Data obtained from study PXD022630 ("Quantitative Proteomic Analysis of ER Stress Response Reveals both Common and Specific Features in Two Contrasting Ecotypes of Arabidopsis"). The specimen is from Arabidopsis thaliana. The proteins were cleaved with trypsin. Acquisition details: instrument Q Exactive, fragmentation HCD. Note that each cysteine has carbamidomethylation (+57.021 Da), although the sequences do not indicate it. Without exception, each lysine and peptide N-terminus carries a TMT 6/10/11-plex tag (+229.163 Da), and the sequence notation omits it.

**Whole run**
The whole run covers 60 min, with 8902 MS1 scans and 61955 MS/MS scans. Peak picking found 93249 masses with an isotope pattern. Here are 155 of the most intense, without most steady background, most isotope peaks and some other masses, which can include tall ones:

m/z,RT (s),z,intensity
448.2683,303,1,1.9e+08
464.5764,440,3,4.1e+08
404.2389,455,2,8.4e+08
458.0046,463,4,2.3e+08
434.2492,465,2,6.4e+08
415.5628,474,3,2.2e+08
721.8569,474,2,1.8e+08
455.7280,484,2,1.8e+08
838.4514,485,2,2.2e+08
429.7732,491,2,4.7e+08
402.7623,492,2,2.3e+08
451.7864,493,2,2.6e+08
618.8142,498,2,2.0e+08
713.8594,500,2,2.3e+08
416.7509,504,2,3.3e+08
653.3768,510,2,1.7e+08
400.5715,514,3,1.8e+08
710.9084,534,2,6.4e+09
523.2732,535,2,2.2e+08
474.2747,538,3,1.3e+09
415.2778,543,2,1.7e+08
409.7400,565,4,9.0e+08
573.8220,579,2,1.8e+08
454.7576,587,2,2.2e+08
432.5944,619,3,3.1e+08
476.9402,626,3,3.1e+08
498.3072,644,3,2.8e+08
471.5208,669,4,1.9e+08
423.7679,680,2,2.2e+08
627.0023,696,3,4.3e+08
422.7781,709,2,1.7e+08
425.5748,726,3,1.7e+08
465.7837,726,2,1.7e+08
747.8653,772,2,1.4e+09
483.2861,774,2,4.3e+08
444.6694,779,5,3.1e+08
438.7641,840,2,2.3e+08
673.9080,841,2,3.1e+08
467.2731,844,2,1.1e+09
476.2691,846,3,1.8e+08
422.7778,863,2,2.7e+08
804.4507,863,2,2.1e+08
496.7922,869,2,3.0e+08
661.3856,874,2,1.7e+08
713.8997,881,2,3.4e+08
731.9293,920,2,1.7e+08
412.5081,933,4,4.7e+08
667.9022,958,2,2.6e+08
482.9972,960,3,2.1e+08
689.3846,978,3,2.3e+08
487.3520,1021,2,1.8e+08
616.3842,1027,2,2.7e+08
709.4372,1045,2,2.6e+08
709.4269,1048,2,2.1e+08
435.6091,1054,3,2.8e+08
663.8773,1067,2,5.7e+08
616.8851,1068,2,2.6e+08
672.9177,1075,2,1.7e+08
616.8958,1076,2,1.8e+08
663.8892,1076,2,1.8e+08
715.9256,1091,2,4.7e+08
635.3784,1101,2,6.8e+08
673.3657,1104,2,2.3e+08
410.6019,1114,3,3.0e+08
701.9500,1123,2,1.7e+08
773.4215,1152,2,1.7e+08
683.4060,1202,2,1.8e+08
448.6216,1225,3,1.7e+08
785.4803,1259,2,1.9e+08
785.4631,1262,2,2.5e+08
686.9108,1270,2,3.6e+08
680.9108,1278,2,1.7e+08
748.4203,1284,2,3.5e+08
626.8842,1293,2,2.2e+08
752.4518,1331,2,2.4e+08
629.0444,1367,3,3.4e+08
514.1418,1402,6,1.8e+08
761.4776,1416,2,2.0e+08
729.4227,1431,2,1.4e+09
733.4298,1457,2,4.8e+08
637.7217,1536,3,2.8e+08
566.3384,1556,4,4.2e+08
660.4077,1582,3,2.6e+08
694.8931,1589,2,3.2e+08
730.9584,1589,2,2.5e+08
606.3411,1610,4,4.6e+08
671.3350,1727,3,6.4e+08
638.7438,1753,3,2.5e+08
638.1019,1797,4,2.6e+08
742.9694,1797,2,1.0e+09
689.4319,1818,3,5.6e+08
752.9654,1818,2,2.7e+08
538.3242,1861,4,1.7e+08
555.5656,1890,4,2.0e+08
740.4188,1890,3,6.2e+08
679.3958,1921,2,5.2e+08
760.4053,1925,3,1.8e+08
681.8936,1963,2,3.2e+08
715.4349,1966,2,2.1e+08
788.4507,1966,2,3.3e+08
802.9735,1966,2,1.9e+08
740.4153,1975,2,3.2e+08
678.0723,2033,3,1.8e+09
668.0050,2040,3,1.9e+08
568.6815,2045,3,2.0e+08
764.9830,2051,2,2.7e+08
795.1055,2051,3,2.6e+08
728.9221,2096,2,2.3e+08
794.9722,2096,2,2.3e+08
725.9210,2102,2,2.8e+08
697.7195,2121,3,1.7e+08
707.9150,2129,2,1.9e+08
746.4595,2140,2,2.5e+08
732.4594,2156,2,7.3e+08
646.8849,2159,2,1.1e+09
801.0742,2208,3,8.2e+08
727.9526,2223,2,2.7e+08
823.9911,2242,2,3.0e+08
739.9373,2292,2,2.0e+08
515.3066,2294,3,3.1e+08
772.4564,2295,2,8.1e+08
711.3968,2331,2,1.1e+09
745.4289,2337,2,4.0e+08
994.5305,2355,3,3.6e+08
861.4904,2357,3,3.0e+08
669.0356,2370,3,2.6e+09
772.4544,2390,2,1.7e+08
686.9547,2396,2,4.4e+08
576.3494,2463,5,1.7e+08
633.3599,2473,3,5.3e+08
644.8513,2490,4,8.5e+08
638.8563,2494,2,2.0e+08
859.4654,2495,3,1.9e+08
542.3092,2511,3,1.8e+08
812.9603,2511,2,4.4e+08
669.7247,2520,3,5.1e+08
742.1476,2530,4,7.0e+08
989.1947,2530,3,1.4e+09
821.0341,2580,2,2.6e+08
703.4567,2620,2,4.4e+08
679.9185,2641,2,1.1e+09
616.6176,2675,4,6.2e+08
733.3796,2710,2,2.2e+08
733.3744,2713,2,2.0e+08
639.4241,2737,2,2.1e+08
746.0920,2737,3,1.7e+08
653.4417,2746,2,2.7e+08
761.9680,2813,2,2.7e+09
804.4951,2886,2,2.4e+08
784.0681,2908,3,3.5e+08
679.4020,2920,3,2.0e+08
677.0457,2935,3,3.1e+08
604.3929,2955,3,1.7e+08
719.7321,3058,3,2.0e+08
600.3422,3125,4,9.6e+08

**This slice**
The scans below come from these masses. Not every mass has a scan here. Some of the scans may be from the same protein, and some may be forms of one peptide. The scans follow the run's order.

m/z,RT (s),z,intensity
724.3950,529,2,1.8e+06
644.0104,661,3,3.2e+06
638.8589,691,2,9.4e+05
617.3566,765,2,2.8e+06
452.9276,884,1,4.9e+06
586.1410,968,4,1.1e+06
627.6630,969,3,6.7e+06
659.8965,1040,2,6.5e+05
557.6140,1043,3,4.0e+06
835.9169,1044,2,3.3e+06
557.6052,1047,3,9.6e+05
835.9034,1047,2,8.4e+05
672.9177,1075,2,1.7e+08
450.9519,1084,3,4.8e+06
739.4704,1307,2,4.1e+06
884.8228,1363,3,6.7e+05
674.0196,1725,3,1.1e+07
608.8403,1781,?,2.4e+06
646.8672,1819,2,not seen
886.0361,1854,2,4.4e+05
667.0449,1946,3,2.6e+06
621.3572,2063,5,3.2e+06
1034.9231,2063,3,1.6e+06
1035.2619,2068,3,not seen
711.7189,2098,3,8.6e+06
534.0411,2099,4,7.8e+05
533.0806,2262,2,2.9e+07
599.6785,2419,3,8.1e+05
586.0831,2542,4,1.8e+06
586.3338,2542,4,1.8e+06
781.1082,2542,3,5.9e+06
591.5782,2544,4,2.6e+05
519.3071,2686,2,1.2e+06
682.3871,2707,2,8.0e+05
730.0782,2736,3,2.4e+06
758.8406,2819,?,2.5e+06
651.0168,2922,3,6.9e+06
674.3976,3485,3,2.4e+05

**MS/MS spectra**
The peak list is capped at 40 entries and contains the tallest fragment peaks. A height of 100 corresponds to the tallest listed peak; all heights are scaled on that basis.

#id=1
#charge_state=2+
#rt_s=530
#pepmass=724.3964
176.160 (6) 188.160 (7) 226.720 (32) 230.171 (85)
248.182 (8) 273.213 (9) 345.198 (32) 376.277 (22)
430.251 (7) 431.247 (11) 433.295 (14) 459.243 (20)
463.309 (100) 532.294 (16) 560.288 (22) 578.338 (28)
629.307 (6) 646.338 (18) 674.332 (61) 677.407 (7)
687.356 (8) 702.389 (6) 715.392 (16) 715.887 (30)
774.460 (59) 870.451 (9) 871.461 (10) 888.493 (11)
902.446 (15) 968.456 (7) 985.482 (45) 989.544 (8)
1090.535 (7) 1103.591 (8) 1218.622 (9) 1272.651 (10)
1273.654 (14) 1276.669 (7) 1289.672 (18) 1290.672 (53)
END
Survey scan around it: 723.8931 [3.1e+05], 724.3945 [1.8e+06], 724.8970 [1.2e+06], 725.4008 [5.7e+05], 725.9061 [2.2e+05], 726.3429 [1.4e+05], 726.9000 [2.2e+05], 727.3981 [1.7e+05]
Assigned peaks: 230.17 intact tag; 345.20 b1+; 376.28 y1+; 431.25 a2+; 459.24 b2+; 463.31 y2+; 532.29 a3+; 560.29 b3+; 578.34 y3+; 646.34 a4+; 674.33 b4+; 677.41 y4+; 715.39 p-H2O++; 715.89 p-NH3++; 774.46 y5+; 870.45 b6+; 871.46 b6+ isotope; 888.49 y6+; 968.46 b7-NH3+; 985.48 b7+; 989.54 y7+; 1103.59 y8+
Likeliest peptide: DNTNPVDSK
Confidence: 99%
From: Uveal autoantigen with coiled-coil/ankyrin (DL3935W, A0A1P8B3W0)

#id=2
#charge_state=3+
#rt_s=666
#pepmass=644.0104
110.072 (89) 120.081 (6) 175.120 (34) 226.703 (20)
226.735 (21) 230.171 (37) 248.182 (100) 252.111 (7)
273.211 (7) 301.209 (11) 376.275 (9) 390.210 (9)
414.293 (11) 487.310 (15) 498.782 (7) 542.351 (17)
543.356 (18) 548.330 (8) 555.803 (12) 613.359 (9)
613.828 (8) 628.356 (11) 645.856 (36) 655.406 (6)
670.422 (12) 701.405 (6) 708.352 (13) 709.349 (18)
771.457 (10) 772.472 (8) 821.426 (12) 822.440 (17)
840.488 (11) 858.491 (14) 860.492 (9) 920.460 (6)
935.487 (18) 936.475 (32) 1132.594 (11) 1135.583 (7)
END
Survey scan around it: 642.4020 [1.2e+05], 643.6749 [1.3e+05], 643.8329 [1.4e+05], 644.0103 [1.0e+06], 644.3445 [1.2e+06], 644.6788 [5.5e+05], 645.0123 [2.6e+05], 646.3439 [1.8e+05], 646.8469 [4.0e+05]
Assigned peaks: 110.07 H immonium; 120.08 F immonium; 175.12 y1+; 230.17 intact tag; 273.21 a1+; 301.21 b1+; 414.29 b2+; 542.35 b3+; 708.35 y6+; 771.46 b6+; 772.47 b6+ isotope; 821.43 y7+; 840.49 b7-H2O+; 858.49 b7+; 935.49 y8+
Likeliest peptide: ALQAGTSHNLGQNFSR
Confidence: 90%
From: Proline--tRNA ligase, chloroplastic/mitochondrial (OVA6, Q9FYR6)

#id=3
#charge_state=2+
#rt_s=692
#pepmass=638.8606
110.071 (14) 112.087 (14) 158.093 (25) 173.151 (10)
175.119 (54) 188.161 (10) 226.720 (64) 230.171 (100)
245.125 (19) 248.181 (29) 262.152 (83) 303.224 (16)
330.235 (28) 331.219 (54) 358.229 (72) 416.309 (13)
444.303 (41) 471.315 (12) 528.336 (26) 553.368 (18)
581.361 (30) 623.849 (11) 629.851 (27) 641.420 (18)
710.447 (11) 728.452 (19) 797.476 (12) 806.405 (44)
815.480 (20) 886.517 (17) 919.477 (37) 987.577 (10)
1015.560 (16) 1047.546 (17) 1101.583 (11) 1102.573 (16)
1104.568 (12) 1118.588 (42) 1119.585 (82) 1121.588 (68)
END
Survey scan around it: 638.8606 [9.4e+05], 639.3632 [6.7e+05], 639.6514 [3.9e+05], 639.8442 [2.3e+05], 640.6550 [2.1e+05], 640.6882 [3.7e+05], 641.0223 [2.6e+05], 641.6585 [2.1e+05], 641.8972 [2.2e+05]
Assigned peaks: 112.09 R-NH3 immonium; 158.09 y1-NH3+; 175.12 y1+; 230.17 intact tag; 245.13 y2-NH3+; 262.15 y2+; 330.24 a1+; 358.23 b1+; 471.32 b2+; 528.34 b3+; 629.85 p-H2O++; 641.42 b4+; 710.45 b5-H2O+; 728.45 b5+; 797.48 b6-H2O+; 806.41 y8+; 815.48 b6+; 886.52 b7+; 919.48 y9+; 987.58 a8+; 1015.56 b8+
Likeliest peptide: QLGLSSAESR
Confidence: 99%
From: Probable starch synthase 4, chloroplastic/amyloplastic (SS4, Q0WVX5)

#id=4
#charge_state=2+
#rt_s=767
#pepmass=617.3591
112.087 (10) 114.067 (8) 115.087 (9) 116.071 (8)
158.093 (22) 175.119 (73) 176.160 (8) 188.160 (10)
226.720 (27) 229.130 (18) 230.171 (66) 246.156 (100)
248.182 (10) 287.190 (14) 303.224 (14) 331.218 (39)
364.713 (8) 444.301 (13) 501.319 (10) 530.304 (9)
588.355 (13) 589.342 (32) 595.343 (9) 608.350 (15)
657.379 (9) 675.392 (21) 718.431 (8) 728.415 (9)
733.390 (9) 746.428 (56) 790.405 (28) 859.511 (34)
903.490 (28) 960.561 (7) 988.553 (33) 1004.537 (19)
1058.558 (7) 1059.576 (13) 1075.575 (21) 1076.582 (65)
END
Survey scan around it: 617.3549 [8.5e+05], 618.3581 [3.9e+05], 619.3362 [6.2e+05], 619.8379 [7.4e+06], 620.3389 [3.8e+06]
Assigned peaks: 112.09 R-NH3 immonium; 158.09 y1-NH3+; 175.12 y1+; 229.13 y2-NH3+; 230.17 intact tag; 246.16 y2+; 303.22 a1+; 331.22 b1+; 444.30 b2+; 501.32 b3+; 588.36 b4+; 608.35 p-H2O++; 657.38 b5-H2O+; 675.39 b5+; 718.43 a6+; 728.42 b6-H2O+; 733.39 y7+; 746.43 b6+; 790.41 y8+; 859.51 b7+; 903.49 y9+; 960.56 a8+; 988.55 b8+; 1059.58 b9+
Likeliest peptide: TLGSSALEAR
Confidence: 99%
From: Importin N-terminal domain-containing protein (AXX17_At3g08530, A0A178VBV4)

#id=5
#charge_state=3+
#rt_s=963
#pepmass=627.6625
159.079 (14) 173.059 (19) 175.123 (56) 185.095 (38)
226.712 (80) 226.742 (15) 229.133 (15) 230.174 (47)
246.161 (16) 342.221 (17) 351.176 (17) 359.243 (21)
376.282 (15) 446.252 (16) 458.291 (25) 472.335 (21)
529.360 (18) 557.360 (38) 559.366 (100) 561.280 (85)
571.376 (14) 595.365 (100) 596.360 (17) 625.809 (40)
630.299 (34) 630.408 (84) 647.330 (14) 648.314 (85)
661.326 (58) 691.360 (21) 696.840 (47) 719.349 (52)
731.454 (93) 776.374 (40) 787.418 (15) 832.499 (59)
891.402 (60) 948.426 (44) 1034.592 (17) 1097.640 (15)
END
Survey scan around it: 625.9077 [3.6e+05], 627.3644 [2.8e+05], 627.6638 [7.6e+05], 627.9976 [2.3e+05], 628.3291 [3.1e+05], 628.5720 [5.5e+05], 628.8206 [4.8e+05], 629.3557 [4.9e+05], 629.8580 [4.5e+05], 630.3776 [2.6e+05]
Assigned peaks: 159.08 internal SA; 173.06 internal GD; 175.12 y1+; 229.13 y2-NH3+; 230.17 intact tag; 246.16 y2+; 342.22 y3-NH3+; 359.24 y3+; 446.25 b2+; 472.34 y4+; 559.37 y5+; 561.28 b3+; 630.30 b4-H2O+; 630.41 y6+; 648.31 b4+; 691.36 a5+; 719.35 b5+; 731.45 y7+; 776.37 b6+; 832.50 y8+; 891.40 b7+; 948.43 b8+
Likeliest peptide: TN(deam)DSAGDGTTTASILAR
Confidence: 98%
From: Chaperonin 60 subunit alpha 1, chloroplastic (CPN60A1, P21238)

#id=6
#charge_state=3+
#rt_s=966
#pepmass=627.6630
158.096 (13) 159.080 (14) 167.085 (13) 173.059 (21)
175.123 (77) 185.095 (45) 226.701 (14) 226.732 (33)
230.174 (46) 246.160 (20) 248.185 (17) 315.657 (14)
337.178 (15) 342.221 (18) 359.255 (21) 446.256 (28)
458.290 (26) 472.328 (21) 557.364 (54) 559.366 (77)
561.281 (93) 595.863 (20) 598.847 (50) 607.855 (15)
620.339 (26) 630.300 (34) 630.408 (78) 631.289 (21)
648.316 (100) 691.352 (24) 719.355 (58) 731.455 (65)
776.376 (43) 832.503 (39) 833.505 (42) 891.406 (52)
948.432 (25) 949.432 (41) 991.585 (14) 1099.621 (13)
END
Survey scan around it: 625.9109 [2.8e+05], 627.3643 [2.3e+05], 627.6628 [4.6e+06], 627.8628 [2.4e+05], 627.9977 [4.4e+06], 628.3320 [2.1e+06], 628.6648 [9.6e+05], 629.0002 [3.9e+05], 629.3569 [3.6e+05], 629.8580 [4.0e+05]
The same precursor as scan 5 and at about the same time. Recurring here: scan 5's b8+, y1+, y2+, y4+, y5+, y6+, y7+ and y8+.
Assigned peaks: 158.10 y1-NH3+; 159.08 internal SA; 173.06 internal GD; 175.12 y1+; 230.17 intact tag; 246.16 y2+; 342.22 y3-NH3+; 446.26 b2+; 472.33 y4+; 559.37 y5+; 561.28 b3+; 630.30 b4-H2O+; 630.41 y6+; 631.29 b4-NH3+; 648.32 b4+; 691.35 a5+; 719.36 b5+; 731.46 y7+; 776.38 b6+; 832.50 y8+; 891.41 b7+; 948.43 b8+
Likeliest peptide: TN(deam)DSAGDGTTTASILAR
Confidence: 98%
From: Chaperonin 60 subunit alpha 1, chloroplastic (CPN60A1, P21238)

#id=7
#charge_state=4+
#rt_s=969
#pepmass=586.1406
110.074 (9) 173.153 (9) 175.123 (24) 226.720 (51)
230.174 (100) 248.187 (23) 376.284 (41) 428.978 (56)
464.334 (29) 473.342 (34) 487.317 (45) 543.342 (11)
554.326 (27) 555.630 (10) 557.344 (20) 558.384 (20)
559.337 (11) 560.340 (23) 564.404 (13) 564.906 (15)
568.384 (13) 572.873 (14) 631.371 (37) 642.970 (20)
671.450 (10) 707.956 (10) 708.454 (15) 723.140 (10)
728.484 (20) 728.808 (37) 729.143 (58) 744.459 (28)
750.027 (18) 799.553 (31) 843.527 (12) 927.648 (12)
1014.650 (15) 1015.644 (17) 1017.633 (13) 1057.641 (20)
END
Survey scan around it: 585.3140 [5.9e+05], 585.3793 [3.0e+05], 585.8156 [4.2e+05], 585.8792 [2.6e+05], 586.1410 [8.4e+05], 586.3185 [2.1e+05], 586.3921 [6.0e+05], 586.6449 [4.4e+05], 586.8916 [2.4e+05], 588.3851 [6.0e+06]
Assigned peaks: 230.17 intact tag; 376.28 y1+; 428.98 y5+++; 464.33 y4++; 473.34 y2+; 560.34 b3+; 631.37 b4+; 642.97 y5++; 671.45 internal VVDK; 707.96 b9++; 708.45 b9++ isotope; 744.46 b5+; 750.03 y7++; 799.55 y8++; 843.53 b6+; 927.65 y4+; 1057.64 b8+
Likeliest peptide: TTQAIVVDKPKPK
Confidence: 99%
From: Chaperonin 60 subunit alpha 1, chloroplastic (CPN60A1, P21238)

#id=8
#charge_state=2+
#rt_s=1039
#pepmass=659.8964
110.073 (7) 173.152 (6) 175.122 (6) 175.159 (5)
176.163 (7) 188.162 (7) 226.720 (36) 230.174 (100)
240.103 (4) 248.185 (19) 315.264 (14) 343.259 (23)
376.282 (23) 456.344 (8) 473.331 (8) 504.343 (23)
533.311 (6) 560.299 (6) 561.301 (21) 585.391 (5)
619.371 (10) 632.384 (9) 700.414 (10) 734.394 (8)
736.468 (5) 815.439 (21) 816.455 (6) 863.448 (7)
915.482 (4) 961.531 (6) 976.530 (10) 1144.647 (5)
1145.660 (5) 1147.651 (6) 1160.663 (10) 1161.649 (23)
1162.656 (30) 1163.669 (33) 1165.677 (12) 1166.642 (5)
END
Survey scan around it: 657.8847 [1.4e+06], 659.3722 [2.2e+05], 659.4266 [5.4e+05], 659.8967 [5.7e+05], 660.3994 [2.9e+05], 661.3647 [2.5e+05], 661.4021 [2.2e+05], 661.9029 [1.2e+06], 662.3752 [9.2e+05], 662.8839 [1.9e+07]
Assigned peaks: 230.17 intact tag; 315.26 a1+; 343.26 b1+; 376.28 y1+; 456.34 b2+; 504.34 y2+; 585.39 b3+; 619.37 y3+; 700.41 b4+; 734.39 y4+; 815.44 b5+; 816.46 b5+ isotope; 863.45 y5+; 976.53 y6+
Likeliest peptide: LLEDDQK
Confidence: 95%
From: High mobility group B protein 6 (HMGB6, Q9SUP7)

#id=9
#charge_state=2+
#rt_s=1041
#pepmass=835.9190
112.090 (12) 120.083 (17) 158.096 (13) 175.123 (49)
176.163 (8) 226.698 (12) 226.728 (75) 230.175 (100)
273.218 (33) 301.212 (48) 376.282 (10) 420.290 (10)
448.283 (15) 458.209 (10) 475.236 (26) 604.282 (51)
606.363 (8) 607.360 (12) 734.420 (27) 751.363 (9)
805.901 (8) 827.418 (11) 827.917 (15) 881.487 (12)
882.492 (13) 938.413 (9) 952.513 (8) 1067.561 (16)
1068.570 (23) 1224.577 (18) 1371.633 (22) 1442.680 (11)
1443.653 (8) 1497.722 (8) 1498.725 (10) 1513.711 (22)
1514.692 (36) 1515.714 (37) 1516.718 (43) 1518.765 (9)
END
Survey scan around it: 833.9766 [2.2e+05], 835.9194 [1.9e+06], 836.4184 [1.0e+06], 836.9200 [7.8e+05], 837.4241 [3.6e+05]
Assigned peaks: 112.09 R-NH3 immonium; 120.08 F immonium; 158.10 y1-NH3+; 175.12 y1+; 230.18 intact tag; 273.22 a1+; 301.21 b1+; 420.29 a2+; 448.28 b2+; 458.21 y4-NH3+; 475.24 y4+; 604.28 y5+; 606.36 b4+; 734.42 b5+; 827.42 p-NH3++; 827.92 p-NH3++ isotope; 881.49 b6+; 882.49 b6+ isotope; 952.51 b7+; 1067.56 b8+
Likeliest peptide: AFGTQFADENGER
Confidence: 99%
From: Proline--tRNA ligase, chloroplastic/mitochondrial (OVA6, Q9FYR6)

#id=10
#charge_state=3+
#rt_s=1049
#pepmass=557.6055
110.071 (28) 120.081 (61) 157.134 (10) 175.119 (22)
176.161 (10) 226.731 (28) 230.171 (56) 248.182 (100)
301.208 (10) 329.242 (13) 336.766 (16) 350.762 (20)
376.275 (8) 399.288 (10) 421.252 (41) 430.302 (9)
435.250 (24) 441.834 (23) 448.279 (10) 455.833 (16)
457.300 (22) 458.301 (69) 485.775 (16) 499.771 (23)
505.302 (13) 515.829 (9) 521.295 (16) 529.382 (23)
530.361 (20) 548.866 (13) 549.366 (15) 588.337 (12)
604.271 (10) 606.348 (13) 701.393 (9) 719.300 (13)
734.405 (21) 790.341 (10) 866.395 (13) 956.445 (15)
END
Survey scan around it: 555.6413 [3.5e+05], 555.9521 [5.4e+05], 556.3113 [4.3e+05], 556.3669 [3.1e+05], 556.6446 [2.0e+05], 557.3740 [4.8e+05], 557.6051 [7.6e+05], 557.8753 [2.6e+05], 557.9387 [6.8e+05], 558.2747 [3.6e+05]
The same neutral mass as scan 9, at another charge and at about the same time. Recurring here: that scan's b1+, b2+, b5+, y1+ and y5+.
Assigned peaks: 120.08 F immonium; 175.12 y1+; 230.17 intact tag; 301.21 b1+; 448.28 b2+; 505.30 b3+; 588.34 b4-H2O+; 604.27 y5+; 606.35 b4+; 719.30 y6+; 734.41 b5+; 790.34 y7+
Likeliest peptide: AFGTQFADENGER
Confidence: 90%
From: Proline--tRNA ligase, chloroplastic/mitochondrial (OVA6, Q9FYR6)

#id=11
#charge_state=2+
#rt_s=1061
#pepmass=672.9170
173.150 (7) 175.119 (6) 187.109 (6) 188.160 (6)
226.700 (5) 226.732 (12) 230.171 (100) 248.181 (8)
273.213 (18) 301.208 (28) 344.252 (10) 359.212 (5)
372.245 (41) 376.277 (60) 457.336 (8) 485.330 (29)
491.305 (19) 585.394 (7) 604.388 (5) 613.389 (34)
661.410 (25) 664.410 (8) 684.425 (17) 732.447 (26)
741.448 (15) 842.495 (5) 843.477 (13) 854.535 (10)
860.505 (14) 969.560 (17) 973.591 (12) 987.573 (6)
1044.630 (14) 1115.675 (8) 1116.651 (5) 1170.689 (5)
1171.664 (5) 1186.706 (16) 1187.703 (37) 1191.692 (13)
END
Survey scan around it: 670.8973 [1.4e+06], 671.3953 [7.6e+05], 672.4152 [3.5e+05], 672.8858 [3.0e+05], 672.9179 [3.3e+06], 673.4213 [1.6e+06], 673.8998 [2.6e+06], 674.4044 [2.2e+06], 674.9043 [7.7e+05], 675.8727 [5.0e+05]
Assigned peaks: 230.17 intact tag; 273.21 a1+; 301.21 b1+; 344.25 a2+; 372.25 b2+; 376.28 y1+; 457.34 a3+; 485.33 b3+; 491.31 y2+; 585.39 a4+; 604.39 y3+; 613.39 b4+; 661.41 y4+; 664.41 p-NH3++; 684.43 b5+; 732.45 y5+; 741.45 b6+; 842.50 y6-H2O+; 843.48 y6-NH3+; 854.54 b7+; 860.51 y6+; 969.56 b8+; 973.59 y7+; 1044.63 y8+
Likeliest peptide: AALQAGIDK
Confidence: 90%
From: Chaperonin 60 subunit alpha 1, chloroplastic (CPN60A1, P21238)

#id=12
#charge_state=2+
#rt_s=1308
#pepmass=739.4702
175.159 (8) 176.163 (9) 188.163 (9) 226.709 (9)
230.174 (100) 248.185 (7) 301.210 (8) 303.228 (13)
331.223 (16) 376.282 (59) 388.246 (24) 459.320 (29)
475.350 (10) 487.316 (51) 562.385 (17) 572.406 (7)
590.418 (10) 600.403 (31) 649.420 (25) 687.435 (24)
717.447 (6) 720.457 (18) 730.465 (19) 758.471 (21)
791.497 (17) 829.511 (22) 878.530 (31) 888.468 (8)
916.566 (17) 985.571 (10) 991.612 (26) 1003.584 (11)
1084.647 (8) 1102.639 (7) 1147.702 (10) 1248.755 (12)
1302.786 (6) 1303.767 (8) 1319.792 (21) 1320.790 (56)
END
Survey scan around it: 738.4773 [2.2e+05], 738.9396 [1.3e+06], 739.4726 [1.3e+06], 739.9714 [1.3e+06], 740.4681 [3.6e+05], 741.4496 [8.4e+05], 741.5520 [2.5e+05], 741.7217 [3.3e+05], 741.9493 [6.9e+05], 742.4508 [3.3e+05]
Assigned peaks: 230.17 intact tag; 303.23 a1+; 331.22 b1+; 376.28 y1+; 388.25 b2+; 459.32 a3+; 475.35 y2+; 487.32 b3+; 562.39 y3+; 572.41 a4+; 600.40 b4+; 649.42 y4+; 687.44 b5+; 720.46 y5+; 730.47 p-H2O++; 758.47 b6+; 791.50 y6+; 829.51 b7+; 878.53 y7+; 985.57 b9-H2O+; 991.61 y8+; 1003.58 b9+; 1084.65 b10-H2O+; 1102.64 b10+; 1147.70 y10+
Likeliest peptide: TGVLSAASSVK
Confidence: 99%
From: Proline--tRNA ligase, chloroplastic/mitochondrial (OVA6, Q9FYR6)

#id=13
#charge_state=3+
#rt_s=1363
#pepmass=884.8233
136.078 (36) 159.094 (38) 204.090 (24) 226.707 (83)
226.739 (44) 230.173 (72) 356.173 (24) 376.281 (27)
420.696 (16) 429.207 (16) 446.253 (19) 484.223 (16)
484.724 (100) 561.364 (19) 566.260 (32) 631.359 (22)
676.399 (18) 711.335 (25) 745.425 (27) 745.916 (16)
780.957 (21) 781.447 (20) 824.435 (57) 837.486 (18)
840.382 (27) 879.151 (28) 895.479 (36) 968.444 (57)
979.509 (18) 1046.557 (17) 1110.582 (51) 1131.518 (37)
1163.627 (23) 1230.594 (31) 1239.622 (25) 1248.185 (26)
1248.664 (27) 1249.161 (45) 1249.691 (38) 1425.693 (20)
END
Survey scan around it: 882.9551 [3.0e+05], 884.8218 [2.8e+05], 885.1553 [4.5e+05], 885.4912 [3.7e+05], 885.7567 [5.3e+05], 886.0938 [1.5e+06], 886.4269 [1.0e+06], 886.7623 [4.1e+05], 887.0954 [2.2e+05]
Assigned peaks: 230.17 intact tag; 376.28 y1+; 446.25 b2+; 561.36 y3+; 631.36 b7++; 676.40 y4+; 745.43 b9++; 745.92 b9++ isotope; 780.96 b10++; 781.45 b10++ isotope; 837.49 b11++; 879.15 p-NH3+++; 979.51 y7+; 1046.56 b15++; 1163.63 y9+
Likeliest peptide: SEVTEEKVEALSTDDNAK
Confidence: 90%
From: Uveal autoantigen with coiled-coil/ankyrin (DL3935W, A0A1P8B3W0)

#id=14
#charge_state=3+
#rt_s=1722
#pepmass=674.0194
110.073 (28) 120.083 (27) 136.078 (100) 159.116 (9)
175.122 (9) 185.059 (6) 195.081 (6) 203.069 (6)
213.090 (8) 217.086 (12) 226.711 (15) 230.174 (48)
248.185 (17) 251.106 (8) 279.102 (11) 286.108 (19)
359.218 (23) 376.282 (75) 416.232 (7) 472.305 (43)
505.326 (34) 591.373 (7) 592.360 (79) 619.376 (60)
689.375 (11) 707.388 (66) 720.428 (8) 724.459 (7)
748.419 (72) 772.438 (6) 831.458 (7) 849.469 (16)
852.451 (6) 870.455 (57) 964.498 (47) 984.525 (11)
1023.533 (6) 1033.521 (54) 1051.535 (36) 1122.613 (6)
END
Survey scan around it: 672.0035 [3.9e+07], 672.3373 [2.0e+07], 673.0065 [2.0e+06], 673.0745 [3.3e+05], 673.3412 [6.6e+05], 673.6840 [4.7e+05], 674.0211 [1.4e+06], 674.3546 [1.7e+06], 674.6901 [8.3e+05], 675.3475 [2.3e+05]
Assigned peaks: 120.08 F immonium; 136.08 Y immonium; 185.06 internal DS-H2O; 203.07 internal DS; 217.09 internal TD; 230.17 intact tag; 251.11 internal YD-CO; 279.10 internal YD; 359.22 b1+; 376.28 y1+; 472.31 b2+; 505.33 y2+; 592.36 y3+; 619.38 b3+; 689.38 y4-H2O+; 707.39 y4+; 720.43 a4+; 748.42 b4+; 831.46 b5-H2O+; 849.47 b5+; 852.45 y5-H2O+; 870.46 y5+; 964.50 b6+; 1023.53 a7+; 1033.52 b7-H2O+; 1051.54 b7+
Likeliest peptide: ELFETDSVYDSEK
Confidence: 99%
From: Chaperonin 60 subunit alpha 1, chloroplastic (CPN60A1, P21238)

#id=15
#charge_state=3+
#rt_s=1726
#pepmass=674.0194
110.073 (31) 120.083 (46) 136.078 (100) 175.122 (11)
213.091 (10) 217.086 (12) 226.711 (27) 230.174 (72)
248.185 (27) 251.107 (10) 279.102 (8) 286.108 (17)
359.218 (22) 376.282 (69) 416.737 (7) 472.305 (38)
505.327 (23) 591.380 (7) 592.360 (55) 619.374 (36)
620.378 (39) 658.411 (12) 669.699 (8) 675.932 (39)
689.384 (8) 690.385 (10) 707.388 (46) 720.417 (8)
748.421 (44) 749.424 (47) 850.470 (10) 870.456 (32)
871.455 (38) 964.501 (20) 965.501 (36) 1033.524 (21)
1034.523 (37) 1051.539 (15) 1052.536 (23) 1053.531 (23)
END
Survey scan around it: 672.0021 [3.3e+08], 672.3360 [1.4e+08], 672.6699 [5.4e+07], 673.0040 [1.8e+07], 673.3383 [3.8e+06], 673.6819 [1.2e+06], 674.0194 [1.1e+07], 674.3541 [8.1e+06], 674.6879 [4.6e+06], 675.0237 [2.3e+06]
The same precursor as scan 14 and at about the same time. Recurring here: scan 14's b4+, b6+, b7+, y1+, y2+, y3+, y4+ and y5+.
Assigned peaks: 120.08 F immonium; 136.08 Y immonium; 217.09 internal TD; 230.17 intact tag; 251.11 internal YD-CO; 279.10 internal YD; 359.22 b1+; 376.28 y1+; 472.31 b2+; 505.33 y2+; 591.38 a3+; 592.36 y3+; 619.37 b3+; 689.38 y4-H2O+; 707.39 y4+; 720.42 a4+; 748.42 b4+; 870.46 y5+; 964.50 b6+; 1033.52 b7-H2O+; 1051.54 b7+
Likeliest peptide: ELFETDSVYDSEK
Confidence: 99%
From: Chaperonin 60 subunit alpha 1, chloroplastic (CPN60A1, P21238)

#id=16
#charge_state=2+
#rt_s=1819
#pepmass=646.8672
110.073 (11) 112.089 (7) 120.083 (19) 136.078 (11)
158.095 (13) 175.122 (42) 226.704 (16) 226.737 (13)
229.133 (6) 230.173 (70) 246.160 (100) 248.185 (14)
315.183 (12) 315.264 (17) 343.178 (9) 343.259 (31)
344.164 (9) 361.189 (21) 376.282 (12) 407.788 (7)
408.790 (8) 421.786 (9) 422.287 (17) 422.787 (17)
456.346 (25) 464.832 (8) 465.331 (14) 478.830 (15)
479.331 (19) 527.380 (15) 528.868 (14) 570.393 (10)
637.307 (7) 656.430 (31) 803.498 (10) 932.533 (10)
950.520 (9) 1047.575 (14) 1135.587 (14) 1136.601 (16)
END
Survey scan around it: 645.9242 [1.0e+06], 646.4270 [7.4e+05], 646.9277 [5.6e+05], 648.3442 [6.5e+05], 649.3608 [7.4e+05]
Assigned peaks: 112.09 R-NH3 immonium; 120.08 F immonium; 158.10 y1-NH3+; 175.12 y1+; 229.13 y2-NH3+; 230.17 intact tag; 246.16 y2+; 315.26 a1+; 343.18 y3-H2O+; 343.26 b1+; 344.16 y3-NH3+; 361.19 y3+; 456.35 b2+; 527.38 b3+; 637.31 y5+; 656.43 b4+; 803.50 b5+; 932.53 b6+; 1047.58 b7+
Likeliest peptide: LLAEFEN(deam)AR
Confidence: 99%
From: Chaperonin 60 subunit alpha 1, chloroplastic (CPN60A1, P21238)

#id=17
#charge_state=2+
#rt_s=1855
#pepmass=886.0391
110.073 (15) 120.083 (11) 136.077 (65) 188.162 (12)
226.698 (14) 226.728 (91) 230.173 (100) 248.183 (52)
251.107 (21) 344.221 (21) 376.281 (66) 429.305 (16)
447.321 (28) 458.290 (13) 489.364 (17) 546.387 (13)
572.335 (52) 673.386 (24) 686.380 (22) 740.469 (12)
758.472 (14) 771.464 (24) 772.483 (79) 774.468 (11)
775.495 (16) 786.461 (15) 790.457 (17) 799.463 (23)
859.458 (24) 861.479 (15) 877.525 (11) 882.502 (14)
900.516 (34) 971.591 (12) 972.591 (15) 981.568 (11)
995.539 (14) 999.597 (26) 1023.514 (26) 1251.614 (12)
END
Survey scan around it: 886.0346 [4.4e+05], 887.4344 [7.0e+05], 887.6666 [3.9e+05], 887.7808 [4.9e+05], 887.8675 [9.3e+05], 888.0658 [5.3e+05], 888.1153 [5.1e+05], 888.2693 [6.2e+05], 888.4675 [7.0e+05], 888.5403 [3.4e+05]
Assigned peaks: 230.17 intact tag; 344.22 b1+; 376.28 y1+; 429.31 a2+; 447.32 y2+; 546.39 y3+; 572.34 b3+; 686.38 b4+; 771.46 a5+; 772.48 y5+; 799.46 b5+; 877.53 p-NH3++; 882.50 b6-H2O+; 900.52 b6+; 971.59 a7+; 972.59 y7+; 981.57 b7-H2O+; 999.60 b7+
Likeliest peptide: NLDNITVPEVAK
Confidence: 99%
From: Probable starch synthase 4, chloroplastic/amyloplastic (SS4, Q0WVX5)

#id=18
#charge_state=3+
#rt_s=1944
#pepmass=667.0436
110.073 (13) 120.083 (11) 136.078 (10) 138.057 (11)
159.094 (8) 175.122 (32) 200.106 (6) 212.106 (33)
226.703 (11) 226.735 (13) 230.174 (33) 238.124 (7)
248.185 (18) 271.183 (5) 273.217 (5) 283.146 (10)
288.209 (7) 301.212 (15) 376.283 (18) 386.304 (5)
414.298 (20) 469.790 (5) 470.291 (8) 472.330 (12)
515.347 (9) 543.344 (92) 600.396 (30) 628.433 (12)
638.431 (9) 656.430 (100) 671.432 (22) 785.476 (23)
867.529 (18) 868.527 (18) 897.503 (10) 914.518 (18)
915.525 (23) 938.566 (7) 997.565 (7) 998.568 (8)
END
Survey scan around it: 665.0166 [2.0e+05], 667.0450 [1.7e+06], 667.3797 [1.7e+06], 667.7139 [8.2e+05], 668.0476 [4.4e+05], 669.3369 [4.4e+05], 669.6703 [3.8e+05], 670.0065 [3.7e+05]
Assigned peaks: 175.12 y1+; 200.11 internal AGA; 212.11 internal PN; 230.17 intact tag; 271.18 y2-NH3+; 273.22 a1+; 283.15 internal PNA; 288.21 y2+; 301.21 b1+; 386.30 a2+; 414.30 b2+; 472.33 y4+; 515.35 a3+; 543.34 b3+; 600.40 y6+; 628.43 a4+; 656.43 b4+; 671.43 y7+; 785.48 y8+; 867.53 b6+; 868.53 b6+ isotope; 914.52 y9+; 938.57 b7+; 997.57 y10-CH4SO+; 998.57 y10-CH4SO+ isotope
Likeliest peptide: AIELPNAM(ox)ENAGAALIR
Confidence: 99%
From: Chaperonin 60 subunit alpha 1, chloroplastic (CPN60A1, P21238)

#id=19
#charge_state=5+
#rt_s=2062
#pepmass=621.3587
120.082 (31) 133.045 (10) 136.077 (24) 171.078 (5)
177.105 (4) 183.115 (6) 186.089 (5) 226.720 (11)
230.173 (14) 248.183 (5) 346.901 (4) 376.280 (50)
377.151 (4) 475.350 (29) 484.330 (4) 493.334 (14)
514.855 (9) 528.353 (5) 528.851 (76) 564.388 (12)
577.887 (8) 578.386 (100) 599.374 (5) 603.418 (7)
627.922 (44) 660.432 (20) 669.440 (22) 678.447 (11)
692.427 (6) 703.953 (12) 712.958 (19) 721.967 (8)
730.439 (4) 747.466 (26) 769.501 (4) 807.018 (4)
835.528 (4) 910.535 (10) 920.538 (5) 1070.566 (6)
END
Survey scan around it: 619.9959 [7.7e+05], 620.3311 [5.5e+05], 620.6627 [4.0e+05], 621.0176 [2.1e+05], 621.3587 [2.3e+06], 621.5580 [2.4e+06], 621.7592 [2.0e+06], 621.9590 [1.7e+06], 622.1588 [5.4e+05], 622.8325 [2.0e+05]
Assigned peaks: 120.08 F immonium; 133.05 C(cam) immonium; 136.08 Y immonium; 186.09 internal GQ; 230.17 intact tag; 376.28 y1+; 377.15 internal GGFD; 475.35 y2+; 484.33 b5-H2O++; 493.33 b5++; 528.85 b6++; 578.39 b7++; 603.42 y3+; 627.92 b8++; 660.43 y4+; 669.44 b9-H2O++; 678.45 b9++; 712.96 b10-H2O++; 721.97 b10++; 730.44 y5-NH3+; 747.47 y5+; 769.50 b11-H2O++; 807.02 b12++; 835.53 b13++; 910.54 y6+; 1070.57 y7+
Likeliest peptide: VKPTTAVVTSLGGFDTCYSGQVK
Confidence: 99%
From: Eukaryotic aspartyl protease family protein (MOJ9.20, F4K5B9)

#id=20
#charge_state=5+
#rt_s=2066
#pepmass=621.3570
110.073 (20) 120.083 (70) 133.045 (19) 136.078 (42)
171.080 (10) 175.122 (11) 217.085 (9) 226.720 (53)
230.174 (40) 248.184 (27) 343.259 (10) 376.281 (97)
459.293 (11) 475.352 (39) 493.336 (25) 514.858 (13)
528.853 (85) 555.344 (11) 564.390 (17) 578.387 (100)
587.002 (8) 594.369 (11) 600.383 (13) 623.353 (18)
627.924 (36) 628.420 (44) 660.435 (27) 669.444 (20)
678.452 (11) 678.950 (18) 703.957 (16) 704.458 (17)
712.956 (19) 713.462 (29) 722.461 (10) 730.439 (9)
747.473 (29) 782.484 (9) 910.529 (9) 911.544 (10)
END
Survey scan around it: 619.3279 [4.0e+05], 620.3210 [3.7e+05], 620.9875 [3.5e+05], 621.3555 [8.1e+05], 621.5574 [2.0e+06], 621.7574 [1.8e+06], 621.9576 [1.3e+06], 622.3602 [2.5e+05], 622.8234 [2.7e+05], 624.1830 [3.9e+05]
The same precursor as scan 19 and at about the same time. Recurring here: that scan's b7++, b8++, b9++, y1+, y2+, y4+, y5+ and y6+.
Assigned peaks: 120.08 F immonium; 133.05 C(cam) immonium; 136.08 Y immonium; 217.09 internal DT; 230.17 intact tag; 376.28 y1+; 475.35 y2+; 493.34 b5++; 528.85 b6++; 578.39 b7++; 627.92 b8++; 628.42 b8++ isotope; 660.44 y4+; 669.44 b9-H2O++; 678.45 b9++; 678.95 b9++ isotope; 712.96 b10-H2O++; 713.46 b10-H2O++ isotope; 730.44 y5-NH3+; 747.47 y5+; 910.53 y6+; 911.54 y6+ isotope
Likeliest peptide: VKPTTAVVTSLGGFDTCYSGQVK
Confidence: 90%
From: Eukaryotic aspartyl protease family protein (MOJ9.20, F4K5B9)

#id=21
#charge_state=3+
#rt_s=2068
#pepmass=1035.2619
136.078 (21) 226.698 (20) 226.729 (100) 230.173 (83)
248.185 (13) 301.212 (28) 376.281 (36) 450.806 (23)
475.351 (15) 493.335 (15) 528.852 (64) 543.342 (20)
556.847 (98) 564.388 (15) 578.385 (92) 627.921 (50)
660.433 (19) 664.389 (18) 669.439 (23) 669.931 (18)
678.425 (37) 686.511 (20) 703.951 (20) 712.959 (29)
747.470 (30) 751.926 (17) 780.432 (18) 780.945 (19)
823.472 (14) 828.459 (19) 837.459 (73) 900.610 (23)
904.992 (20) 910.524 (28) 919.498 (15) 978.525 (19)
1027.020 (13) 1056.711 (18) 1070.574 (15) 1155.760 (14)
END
Assigned peaks: 136.08 Y immonium; 230.17 intact tag; 376.28 y1+; 475.35 y2+; 493.34 b5++; 528.85 b6++; 578.39 b7++; 627.92 b8++; 660.43 y4+; 669.44 b9-H2O++; 669.93 b9-NH3++; 678.43 b9++; 686.51 b2+; 712.96 b10-H2O++; 747.47 y5+; 910.52 y6+; 1056.71 b6+; 1070.57 y7+; 1155.76 b7+
Likeliest peptide: VKPTTAVVTSLGGFDTCYSGQVK at M+1
Confidence: 99%
From: Eukaryotic aspartyl protease family protein (MOJ9.20, F4K5B9)

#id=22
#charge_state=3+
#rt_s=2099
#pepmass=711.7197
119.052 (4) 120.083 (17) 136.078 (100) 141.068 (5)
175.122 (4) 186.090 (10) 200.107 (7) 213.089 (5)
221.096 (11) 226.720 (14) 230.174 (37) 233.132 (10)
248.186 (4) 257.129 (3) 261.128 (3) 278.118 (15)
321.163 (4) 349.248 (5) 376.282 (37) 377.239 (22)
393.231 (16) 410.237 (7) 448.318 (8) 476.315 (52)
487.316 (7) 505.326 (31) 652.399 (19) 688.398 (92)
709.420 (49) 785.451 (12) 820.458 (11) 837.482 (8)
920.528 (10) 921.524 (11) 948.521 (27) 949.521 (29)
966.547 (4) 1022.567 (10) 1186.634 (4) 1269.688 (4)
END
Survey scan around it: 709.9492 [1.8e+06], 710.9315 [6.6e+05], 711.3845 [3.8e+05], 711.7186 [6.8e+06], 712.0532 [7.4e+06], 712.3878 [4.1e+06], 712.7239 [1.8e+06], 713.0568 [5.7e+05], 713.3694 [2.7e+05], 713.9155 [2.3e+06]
Assigned peaks: 120.08 F immonium; 136.08 Y immonium; 186.09 internal QG; 200.11 internal AQ; 213.09 internal PD; 221.10 internal YG; 230.17 intact tag; 233.13 internal PY-CO; 257.13 internal GAQ; 261.13 internal PY; 278.12 internal YGG; 349.25 a1+; 376.28 y1+; 410.24 y5-H2O++; 448.32 a2+; 476.32 b2+; 487.32 y2-H2O+; 505.33 y2+; 652.40 y3+; 688.40 b4+; 709.42 y4+; 785.45 b5+; 820.46 y5-NH3+; 837.48 y5+; 920.53 a6+; 921.52 a6+ isotope; 948.52 b6+; 949.52 b6+ isotope; 1022.57 y8+
Likeliest peptide: FVPDPYYGGAQGFEK
Confidence: 99%
From: ADP-ribosyl cyclase/cyclic ADP-ribose hydrolase (RPP1-EstK, A0A0S2RR99)

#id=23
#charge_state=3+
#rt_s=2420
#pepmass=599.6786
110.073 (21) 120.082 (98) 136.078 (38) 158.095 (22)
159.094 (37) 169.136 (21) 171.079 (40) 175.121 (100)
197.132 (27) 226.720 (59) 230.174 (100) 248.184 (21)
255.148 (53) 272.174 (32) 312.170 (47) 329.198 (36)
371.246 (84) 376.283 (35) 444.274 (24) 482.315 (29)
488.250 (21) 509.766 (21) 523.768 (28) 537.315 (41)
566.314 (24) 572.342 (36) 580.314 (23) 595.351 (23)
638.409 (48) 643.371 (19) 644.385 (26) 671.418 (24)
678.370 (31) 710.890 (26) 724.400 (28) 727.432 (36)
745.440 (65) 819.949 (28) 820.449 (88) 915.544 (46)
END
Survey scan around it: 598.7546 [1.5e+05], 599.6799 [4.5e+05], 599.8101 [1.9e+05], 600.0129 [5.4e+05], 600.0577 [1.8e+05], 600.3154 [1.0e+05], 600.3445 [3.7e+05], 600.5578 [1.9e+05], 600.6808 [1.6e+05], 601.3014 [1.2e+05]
Assigned peaks: no assignments
Likeliest peptide: unassigned

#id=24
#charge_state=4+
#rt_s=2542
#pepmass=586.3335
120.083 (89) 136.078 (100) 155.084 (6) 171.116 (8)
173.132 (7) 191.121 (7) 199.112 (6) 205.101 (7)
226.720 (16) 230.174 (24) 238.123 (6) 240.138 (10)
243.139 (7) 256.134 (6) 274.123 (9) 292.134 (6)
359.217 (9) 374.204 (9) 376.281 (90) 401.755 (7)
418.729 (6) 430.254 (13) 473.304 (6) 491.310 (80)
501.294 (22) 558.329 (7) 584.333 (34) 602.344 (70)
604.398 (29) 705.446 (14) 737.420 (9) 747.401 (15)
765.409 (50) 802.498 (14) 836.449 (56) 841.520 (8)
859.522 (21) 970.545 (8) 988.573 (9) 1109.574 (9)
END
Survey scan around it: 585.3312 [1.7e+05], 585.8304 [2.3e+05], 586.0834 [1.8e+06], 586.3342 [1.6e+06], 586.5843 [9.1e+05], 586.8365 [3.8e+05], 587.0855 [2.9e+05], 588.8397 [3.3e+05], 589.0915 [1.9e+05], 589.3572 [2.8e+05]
Assigned peaks: 120.08 F immonium; 136.08 Y immonium; 155.08 internal GP; 171.12 internal PT-CO; 199.11 internal PT; 205.10 internal FG; 230.17 intact tag; 238.12 internal GPT-H2O; 243.14 internal LE; 256.13 internal GPT; 274.12 internal FGS-H2O; 292.13 internal FGS; 359.22 b1+; 376.28 y1+; 401.76 y5++; 430.25 b2+; 473.30 a3+; 491.31 y2+; 501.29 b3+; 584.33 b4-H2O+; 602.34 b4+; 604.40 y3+; 705.45 y4+; 737.42 a5+; 747.40 b5-H2O+; 765.41 b5+; 802.50 y5+; 836.45 b6+; 841.52 y6-H2O+; 859.52 y6+; 988.57 y7+; 1109.57 b9-H2O+
Likeliest peptide: EAATYAFGSILEGPTIDK at M+1
Confidence: 99%
From: Importin N-terminal domain-containing protein (AXX17_At3g08530, A0A178VBV4)

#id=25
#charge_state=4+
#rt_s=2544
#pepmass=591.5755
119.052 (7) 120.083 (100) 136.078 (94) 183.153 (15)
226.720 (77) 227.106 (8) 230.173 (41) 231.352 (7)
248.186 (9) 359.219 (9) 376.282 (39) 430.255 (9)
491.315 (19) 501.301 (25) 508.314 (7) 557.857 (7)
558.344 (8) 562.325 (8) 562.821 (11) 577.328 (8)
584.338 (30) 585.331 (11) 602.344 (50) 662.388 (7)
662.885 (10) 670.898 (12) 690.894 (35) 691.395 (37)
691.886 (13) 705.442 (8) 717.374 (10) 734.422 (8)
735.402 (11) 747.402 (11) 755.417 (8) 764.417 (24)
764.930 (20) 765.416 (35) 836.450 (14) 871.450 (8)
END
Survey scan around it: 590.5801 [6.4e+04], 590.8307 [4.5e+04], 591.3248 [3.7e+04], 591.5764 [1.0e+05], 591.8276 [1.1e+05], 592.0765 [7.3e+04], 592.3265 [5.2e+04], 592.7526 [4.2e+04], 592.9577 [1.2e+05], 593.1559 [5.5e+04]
Assigned peaks: 120.08 F immonium; 136.08 Y immonium; 230.17 intact tag; 359.22 b1+; 376.28 y1+; 430.26 b2+; 491.32 y2+; 501.30 b3+; 562.33 y8++; 584.34 b4-H2O+; 585.33 b4-H2O+ isotope; 602.34 b4+; 662.39 y10++; 662.89 y10++ isotope; 690.89 y11++; 691.40 y11++ isotope; 691.89 y11++ 2nd isotope; 705.44 y4+; 747.40 b5-H2O+; 755.42 y12-H2O++; 764.42 y12++; 764.93 y12++ isotope; 765.42 b5+; 836.45 b6+
Likeliest peptide: EAATYAFGSILEGPTIDK + a sodium ion in place of a proton (+21.982 Da) (site open)
Confidence: 90%
From: Importin N-terminal domain-containing protein (AXX17_At3g08530, A0A178VBV4)

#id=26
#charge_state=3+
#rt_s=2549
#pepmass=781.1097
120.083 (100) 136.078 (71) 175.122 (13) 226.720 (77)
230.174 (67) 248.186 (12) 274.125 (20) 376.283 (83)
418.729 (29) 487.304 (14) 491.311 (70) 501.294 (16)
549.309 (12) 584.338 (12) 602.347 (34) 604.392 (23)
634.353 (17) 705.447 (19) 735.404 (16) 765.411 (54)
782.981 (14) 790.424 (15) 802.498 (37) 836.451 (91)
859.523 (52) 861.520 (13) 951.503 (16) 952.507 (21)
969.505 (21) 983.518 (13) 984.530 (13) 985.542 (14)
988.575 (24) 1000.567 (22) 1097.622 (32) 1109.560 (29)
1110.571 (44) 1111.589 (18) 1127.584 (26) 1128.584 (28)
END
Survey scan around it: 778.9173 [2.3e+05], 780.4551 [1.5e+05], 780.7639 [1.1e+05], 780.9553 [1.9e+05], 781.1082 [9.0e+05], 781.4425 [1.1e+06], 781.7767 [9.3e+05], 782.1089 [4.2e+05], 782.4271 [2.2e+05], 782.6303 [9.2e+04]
Against scan 25, the neutral mass is about 21.97 Da lighter. Shared peaks include that scan's b3+, b4+, b5+, b6+, y1+, y2+ and y4+.
Assigned peaks: 120.08 F immonium; 136.08 Y immonium; 230.17 intact tag; 376.28 y1+; 491.31 y2+; 501.29 b3+; 584.34 b4-H2O+; 602.35 b4+; 604.39 y3+; 705.45 y4+; 765.41 b5+; 802.50 y5+; 836.45 b6+; 859.52 y6+; 983.52 b7+; 984.53 b7+ isotope; 985.54 b7+ 2nd isotope; 988.58 y7+; 1109.56 b9-H2O+; 1127.58 b9+; 1128.58 b9+ isotope
Likeliest peptide: EAATYAFGSILEGPTIDK
Confidence: 99%
From: Importin N-terminal domain-containing protein (AXX17_At3g08530, A0A178VBV4)

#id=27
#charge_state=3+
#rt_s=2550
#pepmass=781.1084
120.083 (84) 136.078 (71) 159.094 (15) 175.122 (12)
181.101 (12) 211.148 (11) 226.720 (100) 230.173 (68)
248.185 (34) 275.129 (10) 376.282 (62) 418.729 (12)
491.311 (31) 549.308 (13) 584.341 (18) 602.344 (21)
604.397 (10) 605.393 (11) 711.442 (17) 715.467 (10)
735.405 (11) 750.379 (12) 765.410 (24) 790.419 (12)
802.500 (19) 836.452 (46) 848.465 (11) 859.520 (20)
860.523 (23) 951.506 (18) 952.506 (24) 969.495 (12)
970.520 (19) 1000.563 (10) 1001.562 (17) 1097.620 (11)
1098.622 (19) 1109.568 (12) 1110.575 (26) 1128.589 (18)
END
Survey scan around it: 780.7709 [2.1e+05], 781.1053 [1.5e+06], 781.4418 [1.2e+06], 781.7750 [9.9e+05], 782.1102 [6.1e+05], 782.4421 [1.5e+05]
The same precursor as scan 26 and at about the same time. Shared peaks include that scan's b4+, b5+, b6+, y1+, y2+, y3+, y5+ and y6+.
Assigned peaks: 120.08 F immonium; 136.08 Y immonium; 230.17 intact tag; 376.28 y1+; 491.31 y2+; 602.34 b4+; 604.40 y3+; 765.41 b5+; 802.50 y5+; 836.45 b6+; 859.52 y6+; 1109.57 b9-H2O+
Likeliest peptide: EAATYAFGSILEGPTIDK
Confidence: 90%
From: Importin N-terminal domain-containing protein (AXX17_At3g08530, A0A178VBV4)

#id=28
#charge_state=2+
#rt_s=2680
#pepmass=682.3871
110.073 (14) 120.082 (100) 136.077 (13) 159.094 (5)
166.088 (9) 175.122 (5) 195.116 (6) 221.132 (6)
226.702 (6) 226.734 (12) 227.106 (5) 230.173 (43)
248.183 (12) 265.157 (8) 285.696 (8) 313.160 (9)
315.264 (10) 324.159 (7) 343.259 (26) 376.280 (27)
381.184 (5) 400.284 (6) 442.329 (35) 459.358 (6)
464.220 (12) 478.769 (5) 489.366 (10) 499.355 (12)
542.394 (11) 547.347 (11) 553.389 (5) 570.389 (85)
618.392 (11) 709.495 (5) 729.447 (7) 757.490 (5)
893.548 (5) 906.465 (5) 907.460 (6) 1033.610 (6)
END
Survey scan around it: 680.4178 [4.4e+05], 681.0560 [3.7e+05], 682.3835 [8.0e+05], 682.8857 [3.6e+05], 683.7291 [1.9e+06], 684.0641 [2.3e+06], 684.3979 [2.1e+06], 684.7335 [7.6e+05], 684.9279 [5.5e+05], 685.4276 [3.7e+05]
Assigned peaks: 120.08 F immonium; 166.09 y1+; 195.12 internal PP; 227.11 internal PE; 230.17 intact tag; 313.16 y2+; 315.26 a1+; 324.16 internal PPE; 343.26 b1+; 381.18 internal PPEG; 442.33 b2+; 542.39 a3+; 570.39 b3+; 893.55 b6+; 1033.61 b8-H2O+
Likeliest peptide: LVQPPEGTFF
Confidence: 99%
From: Ubiquitin-conjugating enzyme E2 variant 1C (UEV1C, Q9SJ44)

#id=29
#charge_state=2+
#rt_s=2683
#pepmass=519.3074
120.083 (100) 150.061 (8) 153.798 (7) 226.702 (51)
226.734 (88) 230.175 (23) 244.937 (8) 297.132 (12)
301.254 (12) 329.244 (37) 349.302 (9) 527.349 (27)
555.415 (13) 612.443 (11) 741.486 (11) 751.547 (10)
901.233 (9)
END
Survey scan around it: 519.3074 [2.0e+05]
Assigned peaks: 120.08 F immonium; 150.06 y1+; 230.18 intact tag; 297.13 y2+; 329.24 b1+; 527.35 b3+; 741.49 b5+
Likeliest peptide: VPTITFM
Confidence: 99%
From: Eukaryotic aspartyl protease family protein (MOJ9.20, F4K5B9)

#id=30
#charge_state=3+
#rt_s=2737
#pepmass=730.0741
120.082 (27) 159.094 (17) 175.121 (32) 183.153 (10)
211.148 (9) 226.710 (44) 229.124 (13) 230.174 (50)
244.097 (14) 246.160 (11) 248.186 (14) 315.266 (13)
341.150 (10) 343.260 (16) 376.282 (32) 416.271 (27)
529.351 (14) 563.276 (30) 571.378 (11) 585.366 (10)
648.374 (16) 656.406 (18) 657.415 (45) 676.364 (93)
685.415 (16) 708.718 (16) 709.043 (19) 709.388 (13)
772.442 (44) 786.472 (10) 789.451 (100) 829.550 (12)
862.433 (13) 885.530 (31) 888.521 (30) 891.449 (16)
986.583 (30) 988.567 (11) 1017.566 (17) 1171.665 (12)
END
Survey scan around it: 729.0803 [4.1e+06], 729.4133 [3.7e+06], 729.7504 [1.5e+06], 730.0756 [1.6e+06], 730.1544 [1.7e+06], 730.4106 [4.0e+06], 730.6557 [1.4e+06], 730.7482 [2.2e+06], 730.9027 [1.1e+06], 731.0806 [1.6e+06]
Assigned peaks: 175.12 y1+; 229.12 internal VE; 230.17 intact tag; 244.10 internal EN; 246.16 y2+; 416.27 y4+; 529.35 y5+; 563.28 b3+; 648.37 a4+; 657.42 y6+; 676.36 b4+; 772.44 y7+; 789.45 b5+; 885.53 y8+; 888.52 b6+; 986.58 y9+; 1017.57 b7+; 1171.67 y11+
Likeliest peptide: DMSLLVENATIDQLGIAR
Confidence: 99%
From: Chaperonin 60 subunit alpha 1, chloroplastic (CPN60A1, P21238)

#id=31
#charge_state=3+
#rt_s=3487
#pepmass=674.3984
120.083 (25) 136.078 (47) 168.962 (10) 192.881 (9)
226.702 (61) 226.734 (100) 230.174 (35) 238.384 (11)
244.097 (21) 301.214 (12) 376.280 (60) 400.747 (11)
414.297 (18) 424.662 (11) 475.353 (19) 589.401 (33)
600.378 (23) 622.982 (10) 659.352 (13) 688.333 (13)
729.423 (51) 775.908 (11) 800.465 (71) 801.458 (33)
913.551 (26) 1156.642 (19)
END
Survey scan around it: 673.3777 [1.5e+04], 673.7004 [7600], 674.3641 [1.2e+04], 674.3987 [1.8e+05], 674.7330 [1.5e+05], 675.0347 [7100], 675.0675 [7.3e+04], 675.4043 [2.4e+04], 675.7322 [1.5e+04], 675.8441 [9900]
Assigned peaks: 136.08 Y immonium; 230.17 intact tag; 244.10 internal QD; 301.21 b1+; 376.28 y1+; 414.30 b2+; 475.35 y2+; 589.40 y3+; 600.38 b3+; 729.42 b4+; 800.47 b5+; 801.46 b5+ isotope; 913.55 b6+; 1156.64 b8+
Likeliest peptide: AIWEAIQDYLNVK
Confidence: 99%
From: Proline--tRNA ligase, chloroplastic/mitochondrial (OVA6, Q9FYR6)

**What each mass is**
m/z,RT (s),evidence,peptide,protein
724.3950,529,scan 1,DNTNPVDSK,Uveal autoantigen with coiled-coil/ankyrin (A0A1P8B3W0)
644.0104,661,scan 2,ALQAGTSHNLGQNFSR,OVA6
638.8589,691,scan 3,QLGLSSAESR,SS4
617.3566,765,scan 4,TLGSSALEAR,Importin N-terminal domain-containing protein (A0A178VBV4)
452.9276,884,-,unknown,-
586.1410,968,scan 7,TTQAIVVDKPKPK,CPN60A1
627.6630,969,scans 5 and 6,TN(deam)DSAGDGTTTASILAR,CPN60A1
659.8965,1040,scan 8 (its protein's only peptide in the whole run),LLEDDQK,HMGB6 (rests on one peptide)
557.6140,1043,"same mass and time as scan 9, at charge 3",AFGTQFADENGER,OVA6
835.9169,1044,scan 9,AFGTQFADENGER,OVA6
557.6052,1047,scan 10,AFGTQFADENGER,OVA6
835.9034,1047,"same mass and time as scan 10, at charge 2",AFGTQFADENGER,OVA6
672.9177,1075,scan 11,AALQAGIDK,CPN60A1
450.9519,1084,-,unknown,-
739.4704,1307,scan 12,TGVLSAASSVK,OVA6
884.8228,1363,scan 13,SEVTEEKVEALSTDDNAK,Uveal autoantigen with coiled-coil/ankyrin (A0A1P8B3W0)
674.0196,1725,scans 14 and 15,ELFETDSVYDSEK,CPN60A1
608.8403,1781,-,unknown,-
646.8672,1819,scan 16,LLAEFEN(deam)AR,CPN60A1
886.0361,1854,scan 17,NLDNITVPEVAK,SS4
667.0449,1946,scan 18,AIELPNAM(ox)ENAGAALIR,CPN60A1
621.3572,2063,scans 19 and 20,VKPTTAVVTSLGGFDTCYSGQVK,MOJ9.20
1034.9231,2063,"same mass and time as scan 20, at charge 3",VKPTTAVVTSLGGFDTCYSGQVK,MOJ9.20
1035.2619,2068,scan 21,VKPTTAVVTSLGGFDTCYSGQVK at M+1,MOJ9.20
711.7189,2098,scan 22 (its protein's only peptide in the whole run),FVPDPYYGGAQGFEK,RPP1-EstK (rests on one peptide)
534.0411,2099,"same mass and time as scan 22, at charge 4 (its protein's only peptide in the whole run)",FVPDPYYGGAQGFEK,RPP1-EstK (rests on one peptide)
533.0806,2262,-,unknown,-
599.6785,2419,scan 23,unknown,-
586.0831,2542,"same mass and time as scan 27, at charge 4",EAATYAFGSILEGPTIDK,Importin N-terminal domain-containing protein (A0A178VBV4)
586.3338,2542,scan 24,EAATYAFGSILEGPTIDK at M+1,Importin N-terminal domain-containing protein (A0A178VBV4)
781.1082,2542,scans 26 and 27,EAATYAFGSILEGPTIDK,Importin N-terminal domain-containing protein (A0A178VBV4)
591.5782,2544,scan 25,EAATYAFGSILEGPTIDK + a sodium ion in place of a proton (+21.982 Da) (site open),Importin N-terminal domain-containing protein (A0A178VBV4)
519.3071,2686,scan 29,VPTITFM,MOJ9.20
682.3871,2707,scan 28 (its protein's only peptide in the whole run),LVQPPEGTFF,UEV1C (rests on one peptide)
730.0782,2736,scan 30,DMSLLVENATIDQLGIAR,CPN60A1
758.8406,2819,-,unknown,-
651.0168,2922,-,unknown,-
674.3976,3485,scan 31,AIWEAIQDYLNVK,OVA6

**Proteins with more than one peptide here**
- Scans 1 and 13: 2 peptides of Uveal autoantigen with coiled-coil/ankyrin (DL3935W, A0A1P8B3W0). These scans cover residues 26-34 and 159-176 of its 180 residues.
- Scans 2, 9, 10, 12 and 31: 4 peptides of Proline--tRNA ligase, chloroplastic/mitochondrial (OVA6, Q9FYR6). These scans cover residues 104-116, 282-310 and 362-372 of its 543 residues.
- Scans 3 and 17: 2 peptides of Probable starch synthase 4, chloroplastic/amyloplastic (SS4, Q0WVX5). These scans cover residues 157-168 and 831-840 of its 1040 residues.
- Scans 4, 24, 25, 26 and 27: 2 peptides of Importin N-terminal domain-containing protein (AXX17_At3g08530, A0A178VBV4). These scans cover residues 100-109 and 386-403 of its 873 residues.
- Scans 5, 6, 7, 11, 14, 15, 16, 18 and 30: 7 peptides of Chaperonin 60 subunit alpha 1, chloroplastic (CPN60A1, P21238). These scans cover residues 59-67, 103-119, 125-141, 255-263, 348-365, 396-408 and 562-574 of its 586 residues.
- Scans 19, 20, 21 and 29: 2 peptides of Eukaryotic aspartyl protease family protein (MOJ9.20, F4K5B9). These scans cover residues 358-387 of its 455 residues.